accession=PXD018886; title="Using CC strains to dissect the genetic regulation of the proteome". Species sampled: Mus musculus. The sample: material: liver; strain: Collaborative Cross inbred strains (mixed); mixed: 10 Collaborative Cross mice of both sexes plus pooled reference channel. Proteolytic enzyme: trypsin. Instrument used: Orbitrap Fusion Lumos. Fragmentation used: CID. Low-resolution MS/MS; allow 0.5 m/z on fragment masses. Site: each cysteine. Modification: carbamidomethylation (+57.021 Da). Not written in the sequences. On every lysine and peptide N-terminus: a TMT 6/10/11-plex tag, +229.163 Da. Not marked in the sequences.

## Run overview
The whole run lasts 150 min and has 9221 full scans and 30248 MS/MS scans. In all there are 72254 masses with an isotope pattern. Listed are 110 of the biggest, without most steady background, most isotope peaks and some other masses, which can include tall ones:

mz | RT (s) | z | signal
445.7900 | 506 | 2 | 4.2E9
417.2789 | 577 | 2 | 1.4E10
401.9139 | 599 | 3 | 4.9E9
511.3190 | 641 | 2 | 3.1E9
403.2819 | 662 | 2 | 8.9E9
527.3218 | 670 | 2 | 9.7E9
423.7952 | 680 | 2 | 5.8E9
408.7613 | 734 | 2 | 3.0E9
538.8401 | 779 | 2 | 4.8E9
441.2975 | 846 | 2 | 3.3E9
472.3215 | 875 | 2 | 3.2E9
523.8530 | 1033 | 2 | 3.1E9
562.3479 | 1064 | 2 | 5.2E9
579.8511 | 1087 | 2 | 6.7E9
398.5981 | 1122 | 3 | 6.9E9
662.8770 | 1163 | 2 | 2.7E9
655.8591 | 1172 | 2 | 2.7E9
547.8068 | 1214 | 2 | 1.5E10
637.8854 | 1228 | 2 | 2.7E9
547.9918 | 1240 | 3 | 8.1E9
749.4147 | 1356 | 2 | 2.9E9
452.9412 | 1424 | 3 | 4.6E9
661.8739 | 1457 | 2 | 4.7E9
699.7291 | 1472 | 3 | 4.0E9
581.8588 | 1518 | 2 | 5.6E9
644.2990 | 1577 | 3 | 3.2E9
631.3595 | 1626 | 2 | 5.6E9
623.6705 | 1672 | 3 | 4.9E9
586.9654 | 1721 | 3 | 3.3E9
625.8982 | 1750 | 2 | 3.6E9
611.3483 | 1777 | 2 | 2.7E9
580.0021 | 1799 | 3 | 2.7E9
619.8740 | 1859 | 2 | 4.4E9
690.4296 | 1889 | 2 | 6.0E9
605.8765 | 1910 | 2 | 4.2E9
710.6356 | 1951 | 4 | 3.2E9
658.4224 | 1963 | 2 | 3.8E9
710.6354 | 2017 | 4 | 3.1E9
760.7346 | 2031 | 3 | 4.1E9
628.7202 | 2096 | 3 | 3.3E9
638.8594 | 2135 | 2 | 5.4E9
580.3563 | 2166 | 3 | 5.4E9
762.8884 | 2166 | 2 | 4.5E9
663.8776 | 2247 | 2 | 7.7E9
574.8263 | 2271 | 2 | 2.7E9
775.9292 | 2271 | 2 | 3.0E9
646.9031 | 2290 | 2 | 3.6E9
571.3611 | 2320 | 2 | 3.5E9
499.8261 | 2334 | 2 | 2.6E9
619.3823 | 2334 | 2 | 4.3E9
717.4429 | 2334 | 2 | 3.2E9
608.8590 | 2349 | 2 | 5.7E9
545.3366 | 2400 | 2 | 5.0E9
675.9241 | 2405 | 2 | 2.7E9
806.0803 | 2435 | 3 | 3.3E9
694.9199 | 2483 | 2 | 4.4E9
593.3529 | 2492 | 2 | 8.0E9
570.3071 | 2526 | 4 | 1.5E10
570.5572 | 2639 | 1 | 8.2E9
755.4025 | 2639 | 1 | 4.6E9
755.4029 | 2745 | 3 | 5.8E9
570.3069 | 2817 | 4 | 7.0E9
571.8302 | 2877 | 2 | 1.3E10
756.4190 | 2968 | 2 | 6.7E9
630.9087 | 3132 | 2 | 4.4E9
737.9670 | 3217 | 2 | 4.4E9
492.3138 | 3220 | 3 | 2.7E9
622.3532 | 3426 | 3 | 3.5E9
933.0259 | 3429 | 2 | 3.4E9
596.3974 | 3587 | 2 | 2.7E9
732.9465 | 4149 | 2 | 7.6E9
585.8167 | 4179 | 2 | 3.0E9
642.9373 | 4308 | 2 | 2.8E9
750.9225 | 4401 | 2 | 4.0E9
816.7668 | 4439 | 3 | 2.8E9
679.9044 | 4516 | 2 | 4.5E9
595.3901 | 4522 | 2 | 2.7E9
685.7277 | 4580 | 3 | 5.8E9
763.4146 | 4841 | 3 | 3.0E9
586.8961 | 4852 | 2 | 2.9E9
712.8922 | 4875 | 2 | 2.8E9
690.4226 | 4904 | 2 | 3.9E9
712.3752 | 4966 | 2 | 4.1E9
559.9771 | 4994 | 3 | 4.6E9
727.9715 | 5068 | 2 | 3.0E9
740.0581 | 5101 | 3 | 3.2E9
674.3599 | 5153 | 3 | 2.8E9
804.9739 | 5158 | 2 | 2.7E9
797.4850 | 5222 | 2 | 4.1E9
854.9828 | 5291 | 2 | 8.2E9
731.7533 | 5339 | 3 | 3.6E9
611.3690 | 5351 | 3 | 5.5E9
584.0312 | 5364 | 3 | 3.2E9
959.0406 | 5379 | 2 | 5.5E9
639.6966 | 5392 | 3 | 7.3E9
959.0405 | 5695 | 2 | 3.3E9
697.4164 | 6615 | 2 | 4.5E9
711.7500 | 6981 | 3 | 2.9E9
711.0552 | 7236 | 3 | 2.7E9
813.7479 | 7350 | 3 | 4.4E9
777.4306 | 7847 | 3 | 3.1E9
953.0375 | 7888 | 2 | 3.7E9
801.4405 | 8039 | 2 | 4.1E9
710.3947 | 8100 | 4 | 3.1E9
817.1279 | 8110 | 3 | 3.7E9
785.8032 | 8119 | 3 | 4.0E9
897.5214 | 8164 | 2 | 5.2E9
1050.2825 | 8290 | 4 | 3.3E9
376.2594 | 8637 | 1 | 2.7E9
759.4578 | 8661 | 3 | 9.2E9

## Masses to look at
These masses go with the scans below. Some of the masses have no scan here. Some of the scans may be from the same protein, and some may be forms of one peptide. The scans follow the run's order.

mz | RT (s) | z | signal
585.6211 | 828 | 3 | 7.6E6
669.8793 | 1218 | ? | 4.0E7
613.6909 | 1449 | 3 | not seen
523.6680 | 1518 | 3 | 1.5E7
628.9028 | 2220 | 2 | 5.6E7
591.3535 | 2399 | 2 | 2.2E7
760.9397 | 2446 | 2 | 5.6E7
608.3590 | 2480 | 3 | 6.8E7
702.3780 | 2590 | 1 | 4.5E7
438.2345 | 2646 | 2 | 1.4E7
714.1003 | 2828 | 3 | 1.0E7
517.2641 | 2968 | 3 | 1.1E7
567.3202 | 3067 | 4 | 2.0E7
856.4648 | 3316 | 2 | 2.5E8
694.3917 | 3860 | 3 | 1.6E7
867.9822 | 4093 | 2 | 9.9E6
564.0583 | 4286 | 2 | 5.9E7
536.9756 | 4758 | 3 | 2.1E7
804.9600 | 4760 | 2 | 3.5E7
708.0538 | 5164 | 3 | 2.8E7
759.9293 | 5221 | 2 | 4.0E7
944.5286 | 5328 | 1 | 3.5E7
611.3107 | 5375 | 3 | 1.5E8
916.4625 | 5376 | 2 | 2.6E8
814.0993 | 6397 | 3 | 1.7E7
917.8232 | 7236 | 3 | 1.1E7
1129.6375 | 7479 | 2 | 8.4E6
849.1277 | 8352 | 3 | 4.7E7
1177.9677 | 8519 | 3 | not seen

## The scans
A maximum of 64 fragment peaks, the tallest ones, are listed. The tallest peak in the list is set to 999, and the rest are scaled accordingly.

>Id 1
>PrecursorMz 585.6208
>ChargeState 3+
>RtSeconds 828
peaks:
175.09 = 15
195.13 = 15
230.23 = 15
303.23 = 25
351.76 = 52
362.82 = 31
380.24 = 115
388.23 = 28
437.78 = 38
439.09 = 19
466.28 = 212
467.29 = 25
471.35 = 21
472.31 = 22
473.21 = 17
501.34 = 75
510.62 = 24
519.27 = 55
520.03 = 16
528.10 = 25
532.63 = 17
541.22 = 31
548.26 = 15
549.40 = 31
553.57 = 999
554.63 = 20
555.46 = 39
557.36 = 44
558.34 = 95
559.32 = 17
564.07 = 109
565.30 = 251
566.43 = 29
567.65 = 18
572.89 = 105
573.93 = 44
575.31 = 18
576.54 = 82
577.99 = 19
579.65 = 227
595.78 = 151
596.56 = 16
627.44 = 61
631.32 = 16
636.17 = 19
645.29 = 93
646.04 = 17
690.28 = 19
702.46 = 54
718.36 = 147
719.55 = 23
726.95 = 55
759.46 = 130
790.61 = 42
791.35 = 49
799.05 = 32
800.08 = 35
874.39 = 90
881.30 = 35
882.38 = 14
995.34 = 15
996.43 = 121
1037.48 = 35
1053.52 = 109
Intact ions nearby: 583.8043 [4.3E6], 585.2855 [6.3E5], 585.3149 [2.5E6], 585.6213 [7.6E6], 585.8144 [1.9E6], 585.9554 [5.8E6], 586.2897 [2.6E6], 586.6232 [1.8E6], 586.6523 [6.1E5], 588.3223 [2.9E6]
Putative peptide: SALGCYDGHVYQR, 0.99
From: Peroxisomal acyl-coenzyme A oxidase 2 (Acox2, Q9QXD1)
Fragment matches: 565.30: y4, 579.65: precursor-H2O+++, 466.28: y3, 595.78: b9++, 718.36: b5, 759.46: y6, 996.43: b7, 380.24: y6++, 1053.52: b8, 558.34: b4, 645.29: b10++, 874.39: y7, 501.34: b3, 519.27: y8++, 726.95: b11++, 702.46: y5, 351.76: y5++, 437.78: y7++, 1037.48: y8, 881.30: b6, 566.43: y4 M+1, 388.23: b2, 467.29: y3 M+1, 303.23: y2, 719.55: b5 M+1, 559.32: b4 M+1, 882.38: b6 M+1

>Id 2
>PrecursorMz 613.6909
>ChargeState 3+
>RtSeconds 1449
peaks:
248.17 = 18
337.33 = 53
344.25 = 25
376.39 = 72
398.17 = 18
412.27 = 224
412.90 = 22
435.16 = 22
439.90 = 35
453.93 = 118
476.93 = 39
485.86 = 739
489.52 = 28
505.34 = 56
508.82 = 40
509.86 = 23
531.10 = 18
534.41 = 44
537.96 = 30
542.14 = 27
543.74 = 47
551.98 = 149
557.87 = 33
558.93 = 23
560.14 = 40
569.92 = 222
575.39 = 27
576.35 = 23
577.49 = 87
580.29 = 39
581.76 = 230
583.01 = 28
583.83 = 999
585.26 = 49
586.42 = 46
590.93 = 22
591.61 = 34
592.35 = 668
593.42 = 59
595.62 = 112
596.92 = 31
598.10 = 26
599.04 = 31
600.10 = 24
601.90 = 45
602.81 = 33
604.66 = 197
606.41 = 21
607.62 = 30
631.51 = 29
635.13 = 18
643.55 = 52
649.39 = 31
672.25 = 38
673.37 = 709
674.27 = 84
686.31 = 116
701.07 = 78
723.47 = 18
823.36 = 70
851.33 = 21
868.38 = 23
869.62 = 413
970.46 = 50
Putative peptide: SQLQHM[Oxidation]PVPSIK, 0.99
From: Replication protein A 32 kDa subunit (Rpa2, Q62193)
Fragment matches: 583.83: b8++, 485.86: b6++, 673.37: y4, 869.62: y6, 412.27: b5++, 686.31: b4, 577.49: y8++, 674.27: y4 M+1, 823.36: b5, 970.46: b6, 534.41: b7++, 508.82: y7++

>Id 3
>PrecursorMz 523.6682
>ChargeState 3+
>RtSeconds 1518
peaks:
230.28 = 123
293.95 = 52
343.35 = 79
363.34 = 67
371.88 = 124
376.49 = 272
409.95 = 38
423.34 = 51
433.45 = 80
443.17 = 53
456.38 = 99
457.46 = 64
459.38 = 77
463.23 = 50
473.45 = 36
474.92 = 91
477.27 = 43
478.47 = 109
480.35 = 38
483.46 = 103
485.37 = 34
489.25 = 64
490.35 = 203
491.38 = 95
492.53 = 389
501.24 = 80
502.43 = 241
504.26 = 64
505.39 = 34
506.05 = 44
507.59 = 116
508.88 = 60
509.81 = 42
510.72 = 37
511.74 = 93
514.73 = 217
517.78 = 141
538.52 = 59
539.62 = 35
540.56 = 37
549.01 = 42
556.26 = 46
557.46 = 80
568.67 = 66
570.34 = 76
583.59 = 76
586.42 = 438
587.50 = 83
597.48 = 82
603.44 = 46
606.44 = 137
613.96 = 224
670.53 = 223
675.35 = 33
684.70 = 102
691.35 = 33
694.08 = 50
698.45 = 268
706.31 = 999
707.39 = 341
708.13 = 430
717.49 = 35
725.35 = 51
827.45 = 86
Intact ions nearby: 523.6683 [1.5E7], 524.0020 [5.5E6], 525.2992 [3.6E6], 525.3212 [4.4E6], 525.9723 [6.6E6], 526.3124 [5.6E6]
Putative peptide: LLNQERPIK, 0.99
From: Fibrinogen beta chain (Fgb, Q8K0E8)
Fragment matches: 586.42: y3, 492.53: b6++, 698.45: b4, 613.96: y8++, 517.78: precursor-H2O+++, 371.88: y4++, 483.46: b6-H2O++, 456.38: b2, 827.45: b5, 587.50: y3 M+1, 597.48: b8++, 557.46: y7++, 343.35: b1, 570.34: b3

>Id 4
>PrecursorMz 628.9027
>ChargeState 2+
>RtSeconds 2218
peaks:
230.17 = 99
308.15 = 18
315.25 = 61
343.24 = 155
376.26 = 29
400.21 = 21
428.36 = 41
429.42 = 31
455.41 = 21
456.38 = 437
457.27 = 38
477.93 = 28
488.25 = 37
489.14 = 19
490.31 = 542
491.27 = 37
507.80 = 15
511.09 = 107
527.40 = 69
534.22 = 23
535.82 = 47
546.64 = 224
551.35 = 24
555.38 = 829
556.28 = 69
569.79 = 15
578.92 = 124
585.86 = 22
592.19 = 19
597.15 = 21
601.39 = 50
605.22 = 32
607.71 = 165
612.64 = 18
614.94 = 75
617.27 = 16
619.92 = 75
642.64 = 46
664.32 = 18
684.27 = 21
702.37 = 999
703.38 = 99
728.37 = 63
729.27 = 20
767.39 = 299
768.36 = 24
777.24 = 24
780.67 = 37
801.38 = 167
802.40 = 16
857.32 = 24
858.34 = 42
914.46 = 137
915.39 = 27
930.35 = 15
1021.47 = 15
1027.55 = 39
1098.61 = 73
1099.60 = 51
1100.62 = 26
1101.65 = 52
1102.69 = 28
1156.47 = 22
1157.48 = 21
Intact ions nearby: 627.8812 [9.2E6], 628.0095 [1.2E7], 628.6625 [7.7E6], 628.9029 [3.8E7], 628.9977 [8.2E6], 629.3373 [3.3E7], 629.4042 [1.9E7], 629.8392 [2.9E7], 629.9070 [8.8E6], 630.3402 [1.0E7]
Putative peptide: LLVPDGGK, 0.99
From: Dihydrolipoyllysine-residue succinyltransferase component of 2-oxoglutarate dehydrogenase complex, mitochondrial (Dlst, Q9D2G2)
Fragment matches: 702.37: y5, 555.38: b3, 490.31: y3, 456.38: b2, 767.39: b5, 801.38: y6, 343.24: b1, 914.46: y7, 703.38: y5 M+1, 619.92: precursor-H2O++, 527.40: a3, 556.28: b3 M+1, 315.25: a1, 428.36: a2, 457.27: b2 M+1, 491.27: y3 M+1, 376.26: y1, 915.39: y7 M+1, 768.36: b5 M+1, 684.27: y5-H2O, 802.40: y6 M+1

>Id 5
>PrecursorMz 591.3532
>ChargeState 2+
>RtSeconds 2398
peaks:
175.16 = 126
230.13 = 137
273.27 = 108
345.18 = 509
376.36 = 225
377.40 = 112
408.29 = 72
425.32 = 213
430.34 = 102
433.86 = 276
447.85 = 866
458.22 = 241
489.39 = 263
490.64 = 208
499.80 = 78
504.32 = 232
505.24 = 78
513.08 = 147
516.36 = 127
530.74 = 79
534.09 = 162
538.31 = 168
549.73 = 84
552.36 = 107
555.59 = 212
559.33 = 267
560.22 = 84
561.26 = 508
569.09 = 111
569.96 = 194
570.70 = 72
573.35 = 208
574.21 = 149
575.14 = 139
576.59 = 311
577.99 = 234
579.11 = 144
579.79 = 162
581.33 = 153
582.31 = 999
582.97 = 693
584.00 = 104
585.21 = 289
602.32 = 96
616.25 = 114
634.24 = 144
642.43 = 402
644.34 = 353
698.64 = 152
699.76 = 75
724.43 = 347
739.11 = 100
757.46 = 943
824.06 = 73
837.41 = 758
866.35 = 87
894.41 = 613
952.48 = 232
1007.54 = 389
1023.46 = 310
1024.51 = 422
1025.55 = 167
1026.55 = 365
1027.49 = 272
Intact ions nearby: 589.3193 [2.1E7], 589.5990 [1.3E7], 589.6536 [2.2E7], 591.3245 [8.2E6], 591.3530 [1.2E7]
Putative peptide: DLWLHIR, 0.99
From: Glutamyl aminopeptidase (Enpep, P16406)
Fragment matches: 582.31: precursor-H2O++, 757.46: b4, 447.85: b5++, 837.41: y6, 894.41: b5, 345.18: b1, 1007.54: b6, 644.34: b3, 724.43: y5, 458.22: b2, 425.32: y3, 538.31: y4, 175.16: y1, 616.25: a3, 430.34: a2, 408.29: y3-NH3

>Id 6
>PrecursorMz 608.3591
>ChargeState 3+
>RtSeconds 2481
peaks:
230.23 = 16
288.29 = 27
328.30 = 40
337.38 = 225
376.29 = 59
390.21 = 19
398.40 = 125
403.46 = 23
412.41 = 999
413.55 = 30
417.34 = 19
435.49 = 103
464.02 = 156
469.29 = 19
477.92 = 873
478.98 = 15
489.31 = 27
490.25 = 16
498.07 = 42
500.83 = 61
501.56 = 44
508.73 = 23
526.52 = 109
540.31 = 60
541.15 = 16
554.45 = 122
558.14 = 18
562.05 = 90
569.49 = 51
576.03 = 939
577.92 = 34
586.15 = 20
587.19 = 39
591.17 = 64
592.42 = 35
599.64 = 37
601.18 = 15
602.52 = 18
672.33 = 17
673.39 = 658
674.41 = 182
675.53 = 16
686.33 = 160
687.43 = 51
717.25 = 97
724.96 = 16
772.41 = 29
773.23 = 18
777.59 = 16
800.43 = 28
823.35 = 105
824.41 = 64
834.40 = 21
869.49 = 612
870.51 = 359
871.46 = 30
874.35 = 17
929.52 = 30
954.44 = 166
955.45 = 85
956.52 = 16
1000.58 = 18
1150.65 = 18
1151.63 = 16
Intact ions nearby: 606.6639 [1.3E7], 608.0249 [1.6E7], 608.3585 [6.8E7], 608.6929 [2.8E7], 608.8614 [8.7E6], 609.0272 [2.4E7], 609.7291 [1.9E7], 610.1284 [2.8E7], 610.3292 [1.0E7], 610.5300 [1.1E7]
Relative to scan 2, the neutral mass is about 16.00 Da lighter. The peaks in common include that scan's b4, b5, b5++, y4 and y6. Moved by the same mass, divided by the ion's charge: that scan's b6 to 954.44, b6++ to 477.92, b7++ to 526.52, b8++ to 576.03, y7++ to 500.83.
Putative peptide: SQLQHMPVPSIK, 0.99
From: Replication protein A 32 kDa subunit (Rpa2, Q62193)
Fragment matches: 412.41: b5++, 576.03: b8++, 477.92: b6++, 673.39: y4, 869.49: y6, 870.51: y6 M+1, 337.38: y4++, 674.41: y4 M+1, 954.44: b6, 686.33: b4, 526.52: b7++, 823.35: b5, 435.49: y6++, 955.45: b6 M+1, 824.41: b5 M+1, 500.83: y7++, 540.31: b3-H2O, 376.29: y1, 569.49: y8++, 687.43: b4 M+1, 772.41: y5, 489.31: y2, 1000.58: y7, 773.23: y5 M+1, 541.15: b3-H2O M+1

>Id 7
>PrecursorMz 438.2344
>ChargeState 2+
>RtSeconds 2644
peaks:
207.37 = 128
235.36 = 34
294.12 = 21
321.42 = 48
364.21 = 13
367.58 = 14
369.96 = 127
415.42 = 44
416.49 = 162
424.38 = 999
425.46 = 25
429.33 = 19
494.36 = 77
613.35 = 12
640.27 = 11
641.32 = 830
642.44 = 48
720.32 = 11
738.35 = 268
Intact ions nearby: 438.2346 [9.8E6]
Putative peptide: not identified

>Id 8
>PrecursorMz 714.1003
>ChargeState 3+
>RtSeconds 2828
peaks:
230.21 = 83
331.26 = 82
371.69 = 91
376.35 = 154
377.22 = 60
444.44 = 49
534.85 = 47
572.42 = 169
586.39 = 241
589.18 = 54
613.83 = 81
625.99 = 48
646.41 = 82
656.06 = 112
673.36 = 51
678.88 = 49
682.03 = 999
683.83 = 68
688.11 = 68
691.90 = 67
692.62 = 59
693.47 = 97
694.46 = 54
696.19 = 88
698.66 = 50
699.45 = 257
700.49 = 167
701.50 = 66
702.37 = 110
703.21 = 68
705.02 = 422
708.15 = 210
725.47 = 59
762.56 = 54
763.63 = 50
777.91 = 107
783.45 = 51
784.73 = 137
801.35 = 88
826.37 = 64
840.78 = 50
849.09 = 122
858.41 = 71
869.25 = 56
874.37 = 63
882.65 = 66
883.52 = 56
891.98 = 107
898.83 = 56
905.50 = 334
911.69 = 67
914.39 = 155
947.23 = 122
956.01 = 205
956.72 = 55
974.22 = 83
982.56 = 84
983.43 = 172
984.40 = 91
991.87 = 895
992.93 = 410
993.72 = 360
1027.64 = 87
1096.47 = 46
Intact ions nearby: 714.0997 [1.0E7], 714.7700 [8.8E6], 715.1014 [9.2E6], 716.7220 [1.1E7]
Against scan 3, this peptide measures about 571.30 Da heavier. Shared peaks include that scan's y3 and y8++. Shifted by that mass, divided by the ion's charge: that scan's b2 to 1027.64 (b7 here), b6++ to 777.91 (b11++ here).
Putative peptide: TLQQTLLNQERPIK, 0.99
From: Fibrinogen beta chain (Fgb, Q8K0E8)
Fragment matches: 905.50: y13++, 586.39: y3, 708.15: precursor-H2O+++, 572.42: b3, 376.35: y1, 849.09: y12++, 777.91: b11++, 1027.64: b7, 982.56: y6-NH3, 331.26: b1, 613.83: y8++, 783.45: b5-H2O, 444.44: b2

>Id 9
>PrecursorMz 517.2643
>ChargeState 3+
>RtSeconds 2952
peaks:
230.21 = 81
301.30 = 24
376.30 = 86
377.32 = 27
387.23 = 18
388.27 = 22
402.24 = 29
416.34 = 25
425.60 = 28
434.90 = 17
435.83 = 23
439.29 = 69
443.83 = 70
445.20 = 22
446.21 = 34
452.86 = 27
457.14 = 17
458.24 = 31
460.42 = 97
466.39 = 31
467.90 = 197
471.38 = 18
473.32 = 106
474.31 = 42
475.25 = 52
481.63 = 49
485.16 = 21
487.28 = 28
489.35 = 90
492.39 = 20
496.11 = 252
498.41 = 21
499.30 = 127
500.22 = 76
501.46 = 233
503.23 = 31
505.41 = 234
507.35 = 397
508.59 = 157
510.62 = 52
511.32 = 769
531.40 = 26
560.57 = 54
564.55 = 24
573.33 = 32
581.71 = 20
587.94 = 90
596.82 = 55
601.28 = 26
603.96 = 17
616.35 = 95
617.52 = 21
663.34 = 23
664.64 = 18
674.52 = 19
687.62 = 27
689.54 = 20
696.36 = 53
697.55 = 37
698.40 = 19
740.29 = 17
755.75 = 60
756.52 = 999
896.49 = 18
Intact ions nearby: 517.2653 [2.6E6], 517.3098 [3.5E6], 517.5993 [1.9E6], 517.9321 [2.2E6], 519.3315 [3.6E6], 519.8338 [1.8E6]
Putative peptide: DVGNRDQM[Oxidation]AAAR selected as M+1, 0.90
From: Catenin alpha-1 (Ctnna1, P26231)
Fragment matches: 511.32: precursor-H2O+++, 507.35: b7++, 501.46: b3, 467.90: y8++, 473.32: a3, 443.83: b6++, 416.34: a2, 663.34: y6, 388.27: y4

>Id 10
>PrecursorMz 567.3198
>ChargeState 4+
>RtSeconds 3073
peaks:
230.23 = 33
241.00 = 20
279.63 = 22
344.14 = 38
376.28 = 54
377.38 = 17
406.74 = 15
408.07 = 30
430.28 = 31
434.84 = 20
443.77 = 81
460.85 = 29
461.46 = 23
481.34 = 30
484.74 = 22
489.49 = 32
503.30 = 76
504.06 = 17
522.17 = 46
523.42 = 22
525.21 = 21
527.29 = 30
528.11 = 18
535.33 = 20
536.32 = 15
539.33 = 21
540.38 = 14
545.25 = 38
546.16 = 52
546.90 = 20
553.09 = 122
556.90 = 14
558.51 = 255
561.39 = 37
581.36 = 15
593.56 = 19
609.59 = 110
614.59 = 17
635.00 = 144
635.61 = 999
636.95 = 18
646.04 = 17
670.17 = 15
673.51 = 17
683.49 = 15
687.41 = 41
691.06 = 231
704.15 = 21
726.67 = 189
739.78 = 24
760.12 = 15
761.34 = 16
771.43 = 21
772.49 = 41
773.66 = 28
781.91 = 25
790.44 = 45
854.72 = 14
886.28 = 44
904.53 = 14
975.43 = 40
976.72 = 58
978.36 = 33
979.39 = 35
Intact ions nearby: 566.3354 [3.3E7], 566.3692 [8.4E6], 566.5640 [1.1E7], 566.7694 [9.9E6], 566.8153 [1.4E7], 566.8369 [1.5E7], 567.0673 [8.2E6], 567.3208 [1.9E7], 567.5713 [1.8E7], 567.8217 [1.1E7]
Putative peptide: EAQEQAYLVHIEHLK, 0.99
From: Mutated in colorectal cancers (Mcc, E9PWI3)
Fragment matches: 558.51: b3, 691.06: y9++ or b10-H2O++, 726.67: y10++, 553.09: y7++, 609.59: y8++, 443.77: b6++, 376.28: y1, 790.44: y11++, 687.41: b4, 489.49: y2, 430.28: b2, 377.38: y1 M+1

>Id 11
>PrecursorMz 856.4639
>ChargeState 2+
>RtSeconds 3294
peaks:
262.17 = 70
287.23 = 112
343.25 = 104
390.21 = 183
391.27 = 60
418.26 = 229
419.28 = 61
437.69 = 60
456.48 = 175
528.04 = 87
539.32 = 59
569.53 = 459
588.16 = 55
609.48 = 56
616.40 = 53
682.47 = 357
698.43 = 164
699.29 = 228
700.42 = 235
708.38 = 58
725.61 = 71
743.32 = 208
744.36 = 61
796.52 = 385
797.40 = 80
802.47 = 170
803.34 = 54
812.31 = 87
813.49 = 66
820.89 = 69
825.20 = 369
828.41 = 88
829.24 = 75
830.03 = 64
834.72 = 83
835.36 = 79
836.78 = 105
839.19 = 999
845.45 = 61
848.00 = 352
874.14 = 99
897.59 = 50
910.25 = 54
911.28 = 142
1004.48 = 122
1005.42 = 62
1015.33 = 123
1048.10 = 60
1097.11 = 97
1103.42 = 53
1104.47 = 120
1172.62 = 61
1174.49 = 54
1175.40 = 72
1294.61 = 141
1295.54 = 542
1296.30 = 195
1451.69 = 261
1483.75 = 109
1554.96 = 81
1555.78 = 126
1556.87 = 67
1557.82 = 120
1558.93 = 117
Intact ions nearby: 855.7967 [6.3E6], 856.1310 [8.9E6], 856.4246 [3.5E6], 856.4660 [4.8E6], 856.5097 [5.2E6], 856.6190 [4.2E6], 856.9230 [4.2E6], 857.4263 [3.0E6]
Putative peptide: not identified

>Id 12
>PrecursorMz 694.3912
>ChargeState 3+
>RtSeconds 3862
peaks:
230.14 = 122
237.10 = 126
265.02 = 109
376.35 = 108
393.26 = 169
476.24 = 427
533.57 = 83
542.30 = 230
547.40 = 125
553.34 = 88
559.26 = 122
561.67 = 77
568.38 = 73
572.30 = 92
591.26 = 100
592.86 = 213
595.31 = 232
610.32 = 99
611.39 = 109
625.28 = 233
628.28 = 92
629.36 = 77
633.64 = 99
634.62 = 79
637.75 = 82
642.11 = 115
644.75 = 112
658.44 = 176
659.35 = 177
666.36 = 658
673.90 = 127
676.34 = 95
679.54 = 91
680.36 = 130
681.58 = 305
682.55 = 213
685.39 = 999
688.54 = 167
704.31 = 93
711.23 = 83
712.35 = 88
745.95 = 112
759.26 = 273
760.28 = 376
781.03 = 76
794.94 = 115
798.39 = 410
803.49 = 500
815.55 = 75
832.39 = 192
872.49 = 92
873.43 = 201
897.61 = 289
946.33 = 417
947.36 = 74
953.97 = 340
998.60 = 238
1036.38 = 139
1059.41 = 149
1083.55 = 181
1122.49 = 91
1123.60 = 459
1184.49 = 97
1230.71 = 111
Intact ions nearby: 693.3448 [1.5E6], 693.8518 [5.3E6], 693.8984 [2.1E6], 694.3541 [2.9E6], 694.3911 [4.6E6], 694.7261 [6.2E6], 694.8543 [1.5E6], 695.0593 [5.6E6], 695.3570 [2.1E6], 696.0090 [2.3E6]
Putative peptide: LQTLIVTHNQLDSVDR, 0.99
From: Leucine-rich repeat-containing protein 25 (Lrrc25, Q8K1T1)
Fragment matches: 685.39: b4, 803.49: b12++, 476.24: y4, 946.33: y8, 798.39: b5, 953.97: b15++, 897.61: b6, 998.60: b7, 625.28: b9++, 542.30: y9++, 592.86: y10++, 832.39: y7, 1083.55: y9, 688.54: precursor-H2O+++, 680.36: b10-H2O++, 745.95: b11++, 591.26: y5, 1184.49: y10, 704.31: y6, 572.30: b3, 947.36: y8 M+1, 568.38: b8++

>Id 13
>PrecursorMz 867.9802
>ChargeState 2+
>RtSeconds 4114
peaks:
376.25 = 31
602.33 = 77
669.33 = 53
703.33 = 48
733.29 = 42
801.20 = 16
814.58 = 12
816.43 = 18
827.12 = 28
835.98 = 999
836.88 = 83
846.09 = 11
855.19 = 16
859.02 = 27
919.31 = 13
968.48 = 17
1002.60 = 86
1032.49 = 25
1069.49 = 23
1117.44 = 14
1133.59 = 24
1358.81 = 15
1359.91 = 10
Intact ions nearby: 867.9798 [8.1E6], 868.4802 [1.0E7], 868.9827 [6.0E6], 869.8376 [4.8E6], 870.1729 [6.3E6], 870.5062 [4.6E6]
Putative peptide: M[Oxidation]LQDWITPEK, 0.99
From: Glutamyl aminopeptidase (Enpep, P16406)
Fragment matches: 1002.60: y6, 602.33: y3, 703.33: y4, 733.29: b4, 376.25: y1, 859.02: precursor-H2O++, 1032.49: b6, 1133.59: b7

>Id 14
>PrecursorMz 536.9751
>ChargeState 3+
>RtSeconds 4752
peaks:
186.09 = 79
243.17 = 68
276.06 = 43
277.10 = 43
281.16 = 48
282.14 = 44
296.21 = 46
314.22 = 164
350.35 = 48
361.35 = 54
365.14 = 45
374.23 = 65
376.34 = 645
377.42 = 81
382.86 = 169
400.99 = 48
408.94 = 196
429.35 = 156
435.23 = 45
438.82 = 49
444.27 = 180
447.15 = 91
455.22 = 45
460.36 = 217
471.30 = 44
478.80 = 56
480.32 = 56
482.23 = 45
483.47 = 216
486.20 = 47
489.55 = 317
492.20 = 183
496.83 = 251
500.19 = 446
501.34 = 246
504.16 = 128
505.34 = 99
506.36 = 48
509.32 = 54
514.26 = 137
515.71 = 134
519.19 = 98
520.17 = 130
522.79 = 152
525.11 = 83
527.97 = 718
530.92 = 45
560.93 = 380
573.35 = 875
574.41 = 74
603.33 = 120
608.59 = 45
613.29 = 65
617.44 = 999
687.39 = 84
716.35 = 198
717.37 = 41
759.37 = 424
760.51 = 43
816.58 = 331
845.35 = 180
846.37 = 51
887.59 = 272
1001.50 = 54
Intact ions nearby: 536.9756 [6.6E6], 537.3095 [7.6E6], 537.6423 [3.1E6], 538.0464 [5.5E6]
Putative peptide: MEILEM[Oxidation]QLK, 0.99
From: Tropomyosin alpha-4 chain (Tpm4, Q6IRU2)
Fragment matches: 617.44: y3, 376.34: y1, 489.55: y2, 496.83: b6++, 716.35: b4, 845.35: b5, 382.86: y4++, 504.16: y6++, 603.33: b3, 447.15: y5++, 377.42: y1 M+1, 361.35: b1, 846.37: b5 M+1, 471.30: y2-H2O, 717.37: b4 M+1

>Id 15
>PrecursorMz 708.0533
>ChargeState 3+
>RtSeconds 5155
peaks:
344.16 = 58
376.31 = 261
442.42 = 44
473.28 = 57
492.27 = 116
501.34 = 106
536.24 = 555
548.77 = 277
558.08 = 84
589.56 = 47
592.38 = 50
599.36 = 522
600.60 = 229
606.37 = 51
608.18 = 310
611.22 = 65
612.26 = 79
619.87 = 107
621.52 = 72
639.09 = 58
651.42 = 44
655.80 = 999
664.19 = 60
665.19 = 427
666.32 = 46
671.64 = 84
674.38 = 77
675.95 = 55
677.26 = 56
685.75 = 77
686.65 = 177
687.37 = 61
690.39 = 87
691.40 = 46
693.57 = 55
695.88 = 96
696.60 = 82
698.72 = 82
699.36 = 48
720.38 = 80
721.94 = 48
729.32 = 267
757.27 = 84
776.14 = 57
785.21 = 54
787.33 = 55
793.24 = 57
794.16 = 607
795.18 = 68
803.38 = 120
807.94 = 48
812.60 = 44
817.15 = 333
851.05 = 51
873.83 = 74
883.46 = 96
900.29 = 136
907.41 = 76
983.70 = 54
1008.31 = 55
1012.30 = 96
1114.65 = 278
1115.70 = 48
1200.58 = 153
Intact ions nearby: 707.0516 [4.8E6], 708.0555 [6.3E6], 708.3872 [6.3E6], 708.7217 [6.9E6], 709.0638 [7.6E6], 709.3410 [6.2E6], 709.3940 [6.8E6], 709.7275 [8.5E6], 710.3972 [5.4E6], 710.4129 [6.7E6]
Putative peptide: SQNDLLTITLEECK, 0.99
From: Mutated in colorectal cancers (Mcc, E9PWI3)
Fragment matches: 655.80: b10-H2O++, 794.16: y4 or b12++, 536.24: y2, 599.36: b9-H2O++, 665.19: y3, 608.18: b9++, 1114.65: b8, 548.77: b8-H2O++, 729.32: b11++, 376.31: y1, 900.29: b6, 492.27: b7-H2O++, 501.34: b7++, 883.46: b6-NH3, 558.08: b8++, 674.38: b4, 907.41: y5, 873.83: b13++, 1008.31: y6, 787.33: b5, 1115.70: b8 M+1, 666.32: y3 M+1

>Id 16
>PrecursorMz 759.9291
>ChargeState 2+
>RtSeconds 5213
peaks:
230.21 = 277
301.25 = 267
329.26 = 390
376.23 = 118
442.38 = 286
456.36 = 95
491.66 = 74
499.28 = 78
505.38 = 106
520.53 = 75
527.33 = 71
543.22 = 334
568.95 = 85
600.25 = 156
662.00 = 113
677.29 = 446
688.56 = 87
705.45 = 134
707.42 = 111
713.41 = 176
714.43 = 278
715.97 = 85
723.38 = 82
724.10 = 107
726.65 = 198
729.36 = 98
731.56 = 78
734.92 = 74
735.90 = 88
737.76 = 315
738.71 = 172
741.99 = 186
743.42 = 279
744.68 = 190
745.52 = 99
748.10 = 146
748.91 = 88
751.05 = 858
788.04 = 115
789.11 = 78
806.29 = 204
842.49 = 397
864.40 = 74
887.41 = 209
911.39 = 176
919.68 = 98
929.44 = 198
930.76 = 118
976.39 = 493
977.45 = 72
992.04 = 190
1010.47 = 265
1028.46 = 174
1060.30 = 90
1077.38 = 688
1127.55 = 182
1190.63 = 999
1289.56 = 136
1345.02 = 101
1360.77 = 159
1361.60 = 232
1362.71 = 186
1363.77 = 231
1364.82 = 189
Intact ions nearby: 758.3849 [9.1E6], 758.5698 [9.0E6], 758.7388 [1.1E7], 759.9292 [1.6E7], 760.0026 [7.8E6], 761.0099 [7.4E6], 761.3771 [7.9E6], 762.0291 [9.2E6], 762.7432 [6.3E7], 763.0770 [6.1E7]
Putative peptide: VLTGLESVVCGR, 0.99
From: Mutated in colorectal cancers (Mcc, E9PWI3)
Fragment matches: 1190.63: y11, 751.05: precursor-H2O++, 1077.38: y10, 976.39: y9, 677.29: y6, 842.49: b6, 329.26: b1, 543.22: b3, 442.38: b2, 301.25: a1, 1010.47: b8-H2O, 806.29: y7, 929.44: b7, 1127.55: b9, 713.41: b5, 911.39: b7-H2O, 1028.46: b8, 600.25: b4, 977.45: y9 M+1

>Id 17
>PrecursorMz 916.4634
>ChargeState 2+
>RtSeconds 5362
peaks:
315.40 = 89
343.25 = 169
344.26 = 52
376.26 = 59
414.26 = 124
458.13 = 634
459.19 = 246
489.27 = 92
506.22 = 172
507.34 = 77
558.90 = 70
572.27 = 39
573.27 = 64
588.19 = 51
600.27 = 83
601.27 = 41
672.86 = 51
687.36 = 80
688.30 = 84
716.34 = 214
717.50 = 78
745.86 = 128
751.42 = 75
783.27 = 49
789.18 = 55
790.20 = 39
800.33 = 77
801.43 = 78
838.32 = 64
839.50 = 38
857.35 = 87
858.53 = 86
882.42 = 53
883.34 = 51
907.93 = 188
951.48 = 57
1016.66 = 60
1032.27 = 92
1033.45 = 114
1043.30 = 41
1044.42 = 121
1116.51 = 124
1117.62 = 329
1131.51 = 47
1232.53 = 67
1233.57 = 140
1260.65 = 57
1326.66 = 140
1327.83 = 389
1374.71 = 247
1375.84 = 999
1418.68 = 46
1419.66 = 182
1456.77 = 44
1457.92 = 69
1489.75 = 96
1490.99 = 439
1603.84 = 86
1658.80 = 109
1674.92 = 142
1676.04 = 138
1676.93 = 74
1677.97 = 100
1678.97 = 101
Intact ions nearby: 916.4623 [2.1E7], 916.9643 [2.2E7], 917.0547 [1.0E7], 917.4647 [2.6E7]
Putative peptide: LAWSLGWSEDGPER, 0.99
From: Peroxisomal acyl-coenzyme A oxidase 2 (Acox2, Q9QXD1)
Fragment matches: 458.13: y4, 1374.71: b10, 459.19: y4 M+1, 343.25: b1, 414.26: b2, 1489.75: y13, 315.40: a1, 600.27: b3, 687.36: b4, 1232.53: y11, 573.27: y5, 1418.68: y12, 601.27: b3 M+1, 572.27: a3

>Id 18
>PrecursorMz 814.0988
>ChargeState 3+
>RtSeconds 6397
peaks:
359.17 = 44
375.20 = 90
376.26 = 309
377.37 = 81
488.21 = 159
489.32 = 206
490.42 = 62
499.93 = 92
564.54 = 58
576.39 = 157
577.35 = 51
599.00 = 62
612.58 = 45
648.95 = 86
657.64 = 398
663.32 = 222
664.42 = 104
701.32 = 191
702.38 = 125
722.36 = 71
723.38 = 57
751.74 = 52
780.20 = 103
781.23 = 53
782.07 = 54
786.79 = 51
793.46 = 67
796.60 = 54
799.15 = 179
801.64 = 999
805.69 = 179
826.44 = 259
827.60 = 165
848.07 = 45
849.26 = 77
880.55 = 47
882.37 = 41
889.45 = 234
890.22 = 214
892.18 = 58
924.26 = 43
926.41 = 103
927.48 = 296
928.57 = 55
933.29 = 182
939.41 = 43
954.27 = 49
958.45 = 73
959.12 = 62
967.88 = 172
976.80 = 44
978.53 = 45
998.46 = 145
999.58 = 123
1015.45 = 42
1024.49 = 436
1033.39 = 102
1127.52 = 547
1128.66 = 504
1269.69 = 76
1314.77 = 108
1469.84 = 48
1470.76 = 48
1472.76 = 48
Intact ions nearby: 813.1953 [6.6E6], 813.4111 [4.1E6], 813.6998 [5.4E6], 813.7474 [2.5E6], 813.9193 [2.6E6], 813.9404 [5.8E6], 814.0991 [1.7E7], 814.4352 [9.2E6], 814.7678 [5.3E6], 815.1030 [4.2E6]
Putative peptide: TATGYGFAEPYNLYSSLK, 0.99
From: Phosphatidylinositol 3-kinase regulatory subunit alpha (Pik3r1, P26450)
Fragment matches: 1127.52: b9, 1024.49: b17-H2O++, 657.64: y9++, 376.26: y1, 927.48: b7, 826.44: y5, 889.45: b14++, 663.32: y4, 489.32: y2, 933.29: b15++, 799.15: b13-H2O++, 827.60: y5 M+1, 576.39: y3, 998.46: b8, 664.42: y4 M+1, 1033.39: b17++, 499.93: b8++, 377.37: y1 M+1, 722.36: y10++, 490.42: y2 M+1, 723.38: b5, 928.57: b7 M+1, 577.35: y3 M+1, 880.55: b14-H2O++, 359.17: y1-NH3, 939.41: y6

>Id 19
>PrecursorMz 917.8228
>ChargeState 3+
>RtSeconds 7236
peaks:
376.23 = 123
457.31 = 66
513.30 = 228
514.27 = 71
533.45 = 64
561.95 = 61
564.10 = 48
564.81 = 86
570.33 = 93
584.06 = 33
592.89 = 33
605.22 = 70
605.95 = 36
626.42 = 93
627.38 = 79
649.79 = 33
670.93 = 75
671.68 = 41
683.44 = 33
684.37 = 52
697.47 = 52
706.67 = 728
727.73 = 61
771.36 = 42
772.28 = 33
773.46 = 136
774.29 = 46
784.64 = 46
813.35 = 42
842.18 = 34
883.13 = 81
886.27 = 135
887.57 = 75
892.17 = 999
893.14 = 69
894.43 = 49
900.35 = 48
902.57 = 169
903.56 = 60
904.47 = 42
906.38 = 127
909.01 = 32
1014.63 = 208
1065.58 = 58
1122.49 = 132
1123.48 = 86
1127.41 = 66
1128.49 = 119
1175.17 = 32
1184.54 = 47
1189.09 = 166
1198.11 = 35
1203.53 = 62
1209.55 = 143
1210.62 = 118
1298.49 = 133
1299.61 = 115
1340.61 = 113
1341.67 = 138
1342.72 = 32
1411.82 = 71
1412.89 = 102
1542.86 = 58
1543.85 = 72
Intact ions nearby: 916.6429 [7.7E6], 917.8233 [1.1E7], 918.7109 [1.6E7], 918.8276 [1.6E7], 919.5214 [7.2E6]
Putative peptide: VQLGGSDQLGNIMSGYEFIHK, 0.99
From: Tyrosine--tRNA ligase, mitochondrial (Yars2, Q8BYL4)
Fragment matches: 706.67: b12++, 513.30: y2, 1014.63: b8, 902.57: y5, 1189.09: b20++, 1209.55: y8, 773.46: y4, 1122.49: y7, 376.23: y1, 1210.62: y8 M+1, 1340.61: y9, 626.42: y3, 570.33: b3, 1123.48: y7 M+1, 627.38: b4, 670.93: y9++, 514.27: y2 M+1, 1411.82: b12, 457.31: b2, 533.45: y6++, 561.95: y7++, 903.56: y5 M+1, 1542.86: b13, 1065.58: y6, 697.47: b12-H2O++, 684.37: b5, 1184.54: b10, 774.29: y4 M+1, 784.64: y11++, 771.36: b6, 592.89: b10++, 649.79: b11++

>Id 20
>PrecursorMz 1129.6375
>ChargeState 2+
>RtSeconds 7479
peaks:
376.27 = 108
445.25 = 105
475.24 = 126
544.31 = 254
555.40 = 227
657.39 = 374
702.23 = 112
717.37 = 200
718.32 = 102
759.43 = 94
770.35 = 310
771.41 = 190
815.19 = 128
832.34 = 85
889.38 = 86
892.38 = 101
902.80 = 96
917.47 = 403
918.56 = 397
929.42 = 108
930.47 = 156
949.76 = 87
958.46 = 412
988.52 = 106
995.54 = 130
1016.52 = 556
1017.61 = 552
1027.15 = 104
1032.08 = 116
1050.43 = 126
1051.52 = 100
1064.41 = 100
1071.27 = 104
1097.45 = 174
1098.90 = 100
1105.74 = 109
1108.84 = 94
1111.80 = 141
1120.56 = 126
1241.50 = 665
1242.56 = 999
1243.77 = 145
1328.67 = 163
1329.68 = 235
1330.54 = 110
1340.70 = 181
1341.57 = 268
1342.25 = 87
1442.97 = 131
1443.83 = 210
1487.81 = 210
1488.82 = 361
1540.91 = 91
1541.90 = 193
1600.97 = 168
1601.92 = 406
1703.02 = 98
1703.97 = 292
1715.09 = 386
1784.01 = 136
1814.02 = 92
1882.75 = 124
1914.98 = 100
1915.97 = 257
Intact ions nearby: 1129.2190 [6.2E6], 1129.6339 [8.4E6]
Putative peptide: LPDFINPVHYDLEVK selected as M+1, 0.50 or LPDFIN[Deamidated]PVHYDLEVK, 0.45
Either deamidation, or the instrument picked a heavier isotope.
From: Glutamyl aminopeptidase (Enpep, P16406)
Fragment matches (first sequence): 958.46: y14++, 555.40: b3, 717.37: y4, 1328.67: y9, 1442.97: y10, 995.54: y6, 475.24: y2, 702.23: b4, 376.27: y1, 929.42: b6, 718.32: y4 M+1, 1914.98: y14, 1703.02: y12, 1540.91: b11, 832.34: y5

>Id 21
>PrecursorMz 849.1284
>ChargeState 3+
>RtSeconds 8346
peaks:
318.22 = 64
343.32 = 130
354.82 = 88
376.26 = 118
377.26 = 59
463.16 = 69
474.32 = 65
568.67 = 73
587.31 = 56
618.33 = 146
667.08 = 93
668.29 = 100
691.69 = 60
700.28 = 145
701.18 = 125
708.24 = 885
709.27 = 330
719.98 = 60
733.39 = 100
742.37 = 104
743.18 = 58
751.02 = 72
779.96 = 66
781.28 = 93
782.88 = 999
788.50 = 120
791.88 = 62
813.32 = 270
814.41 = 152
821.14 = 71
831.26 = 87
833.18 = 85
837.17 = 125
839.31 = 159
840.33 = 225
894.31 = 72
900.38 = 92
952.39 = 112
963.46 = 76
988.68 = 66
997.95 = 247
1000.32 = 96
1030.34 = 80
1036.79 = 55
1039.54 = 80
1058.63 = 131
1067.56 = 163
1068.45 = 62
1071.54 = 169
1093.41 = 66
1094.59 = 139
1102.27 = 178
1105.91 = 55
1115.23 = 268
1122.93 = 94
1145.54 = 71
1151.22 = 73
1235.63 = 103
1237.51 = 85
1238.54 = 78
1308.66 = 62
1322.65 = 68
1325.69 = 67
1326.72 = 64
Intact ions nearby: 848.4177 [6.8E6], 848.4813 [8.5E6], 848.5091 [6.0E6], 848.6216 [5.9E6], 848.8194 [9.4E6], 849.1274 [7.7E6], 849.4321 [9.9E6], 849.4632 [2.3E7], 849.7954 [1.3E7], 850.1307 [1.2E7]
Putative peptide: unidentified

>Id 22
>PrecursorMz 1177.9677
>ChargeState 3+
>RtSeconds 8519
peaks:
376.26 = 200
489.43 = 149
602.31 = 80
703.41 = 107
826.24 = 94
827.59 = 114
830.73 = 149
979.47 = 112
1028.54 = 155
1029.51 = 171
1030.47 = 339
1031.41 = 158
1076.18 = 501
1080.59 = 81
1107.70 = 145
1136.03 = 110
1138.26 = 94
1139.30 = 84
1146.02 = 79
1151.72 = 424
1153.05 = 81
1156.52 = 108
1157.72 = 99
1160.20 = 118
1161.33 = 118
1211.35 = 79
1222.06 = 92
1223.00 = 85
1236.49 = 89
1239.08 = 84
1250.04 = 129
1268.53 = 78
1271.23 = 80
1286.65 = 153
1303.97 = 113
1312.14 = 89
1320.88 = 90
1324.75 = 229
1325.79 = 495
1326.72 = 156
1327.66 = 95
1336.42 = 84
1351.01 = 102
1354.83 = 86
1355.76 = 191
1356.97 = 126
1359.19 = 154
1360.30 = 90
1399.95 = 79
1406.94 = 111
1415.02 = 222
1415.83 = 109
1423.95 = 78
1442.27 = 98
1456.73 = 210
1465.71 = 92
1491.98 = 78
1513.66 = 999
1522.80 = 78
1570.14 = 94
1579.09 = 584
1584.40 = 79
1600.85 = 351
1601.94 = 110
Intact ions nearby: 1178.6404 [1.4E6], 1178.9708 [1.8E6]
Putative peptide: SSIAELNNN[Deamidated]IQSVSDTSSVTFQYLTLLK, 0.30 or SSIAELNN[Deamidated]NIQSVSDTSSVTFQYLTLLK, 0.30 or SSIAELN[Deamidated]NNIQSVSDTSSVTFQYLTLLK, 0.25
These differ only in where the modification sits.
From: Fibrinogen beta chain (Fgb, Q8K0E8)
Fragment matches (first sequence): 1513.66: b26-H2O++, 1579.09: b27++, 1600.85: b13, 1030.47: b18-H2O++, 1456.73: b25-H2O++, 376.26: y1, 1355.76: y9, 1286.65: b10, 489.43: y2, 1107.70: y7, 1601.94: b13 M+1, 1156.52: b9-NH3, 703.41: y4, 1157.72: b9-NH3 M+1, 1465.71: b25++, 602.31: y3, 1399.95: y23-NH3++

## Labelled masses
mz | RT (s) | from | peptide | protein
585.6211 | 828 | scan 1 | SALGCYDGHVYQR | Acox2
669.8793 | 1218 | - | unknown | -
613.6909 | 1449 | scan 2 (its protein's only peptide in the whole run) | SQLQHM[Oxidation]PVPSIK | Rpa2 (rests on one peptide)
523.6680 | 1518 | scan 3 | LLNQERPIK | Fgb
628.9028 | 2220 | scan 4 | LLVPDGGK | Dlst
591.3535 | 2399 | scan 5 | DLWLHIR | Enpep
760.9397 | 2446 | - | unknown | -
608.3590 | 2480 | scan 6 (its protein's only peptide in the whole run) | SQLQHMPVPSIK | Rpa2 (rests on one peptide)
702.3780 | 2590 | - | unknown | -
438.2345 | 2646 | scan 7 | unknown | -
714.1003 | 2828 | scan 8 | TLQQTLLNQERPIK | Fgb
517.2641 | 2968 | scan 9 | DVGNRDQM[Oxidation]AAAR selected as M+1 | Ctnna1
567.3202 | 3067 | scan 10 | EAQEQAYLVHIEHLK | Mcc
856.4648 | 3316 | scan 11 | unknown | -
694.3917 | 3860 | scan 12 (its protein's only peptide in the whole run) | LQTLIVTHNQLDSVDR | Lrrc25 (rests on one peptide)
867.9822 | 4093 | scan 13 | M[Oxidation]LQDWITPEK | Enpep
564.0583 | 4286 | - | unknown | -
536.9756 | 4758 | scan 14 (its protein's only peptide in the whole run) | MEILEM[Oxidation]QLK | Tpm4 (rests on one peptide)
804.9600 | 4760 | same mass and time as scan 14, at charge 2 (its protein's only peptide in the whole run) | MEILEM[Oxidation]QLK | Tpm4 (rests on one peptide)
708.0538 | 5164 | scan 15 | SQNDLLTITLEECK | Mcc
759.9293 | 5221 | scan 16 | VLTGLESVVCGR | Mcc
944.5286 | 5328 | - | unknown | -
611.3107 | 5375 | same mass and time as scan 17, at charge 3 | LAWSLGWSEDGPER | Acox2
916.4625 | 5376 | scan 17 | LAWSLGWSEDGPER | Acox2
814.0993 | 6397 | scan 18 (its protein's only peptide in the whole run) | TATGYGFAEPYNLYSSLK | Pik3r1 (rests on one peptide)
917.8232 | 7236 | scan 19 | VQLGGSDQLGNIMSGYEFIHK | Yars2
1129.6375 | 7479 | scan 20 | LPDFINPVHYDLEVK selected as M+1 (uncertain) | Enpep
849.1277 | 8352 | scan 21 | unknown | -
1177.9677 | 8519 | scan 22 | SSIAELNNN[Deamidated]IQSVSDTSSVTFQYLTLLK (site uncertain) | Fgb

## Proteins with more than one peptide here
- Scans 1 and 17: 2 peptides of Peroxisomal acyl-coenzyme A oxidase 2 (Acox2, Q9QXD1). These scans cover residues 90-103 and 636-648 of its 681 residues.
- Scans 3, 8 and 22: 3 peptides of Fibrinogen beta chain (Fgb, Q8K0E8). These scans cover residues 101-142 of its 481 residues.
- Scans 5, 13 and 20: 3 peptides of Glutamyl aminopeptidase (Enpep, P16406). These scans cover residues 85-99, 123-129 and 480-489 of its 945 residues.
- Scans 10, 15 and 16: 3 peptides of Mutated in colorectal cancers (Mcc, E9PWI3). These scans cover residues 340-351, 587-600 and 829-843 of its 1003 residues.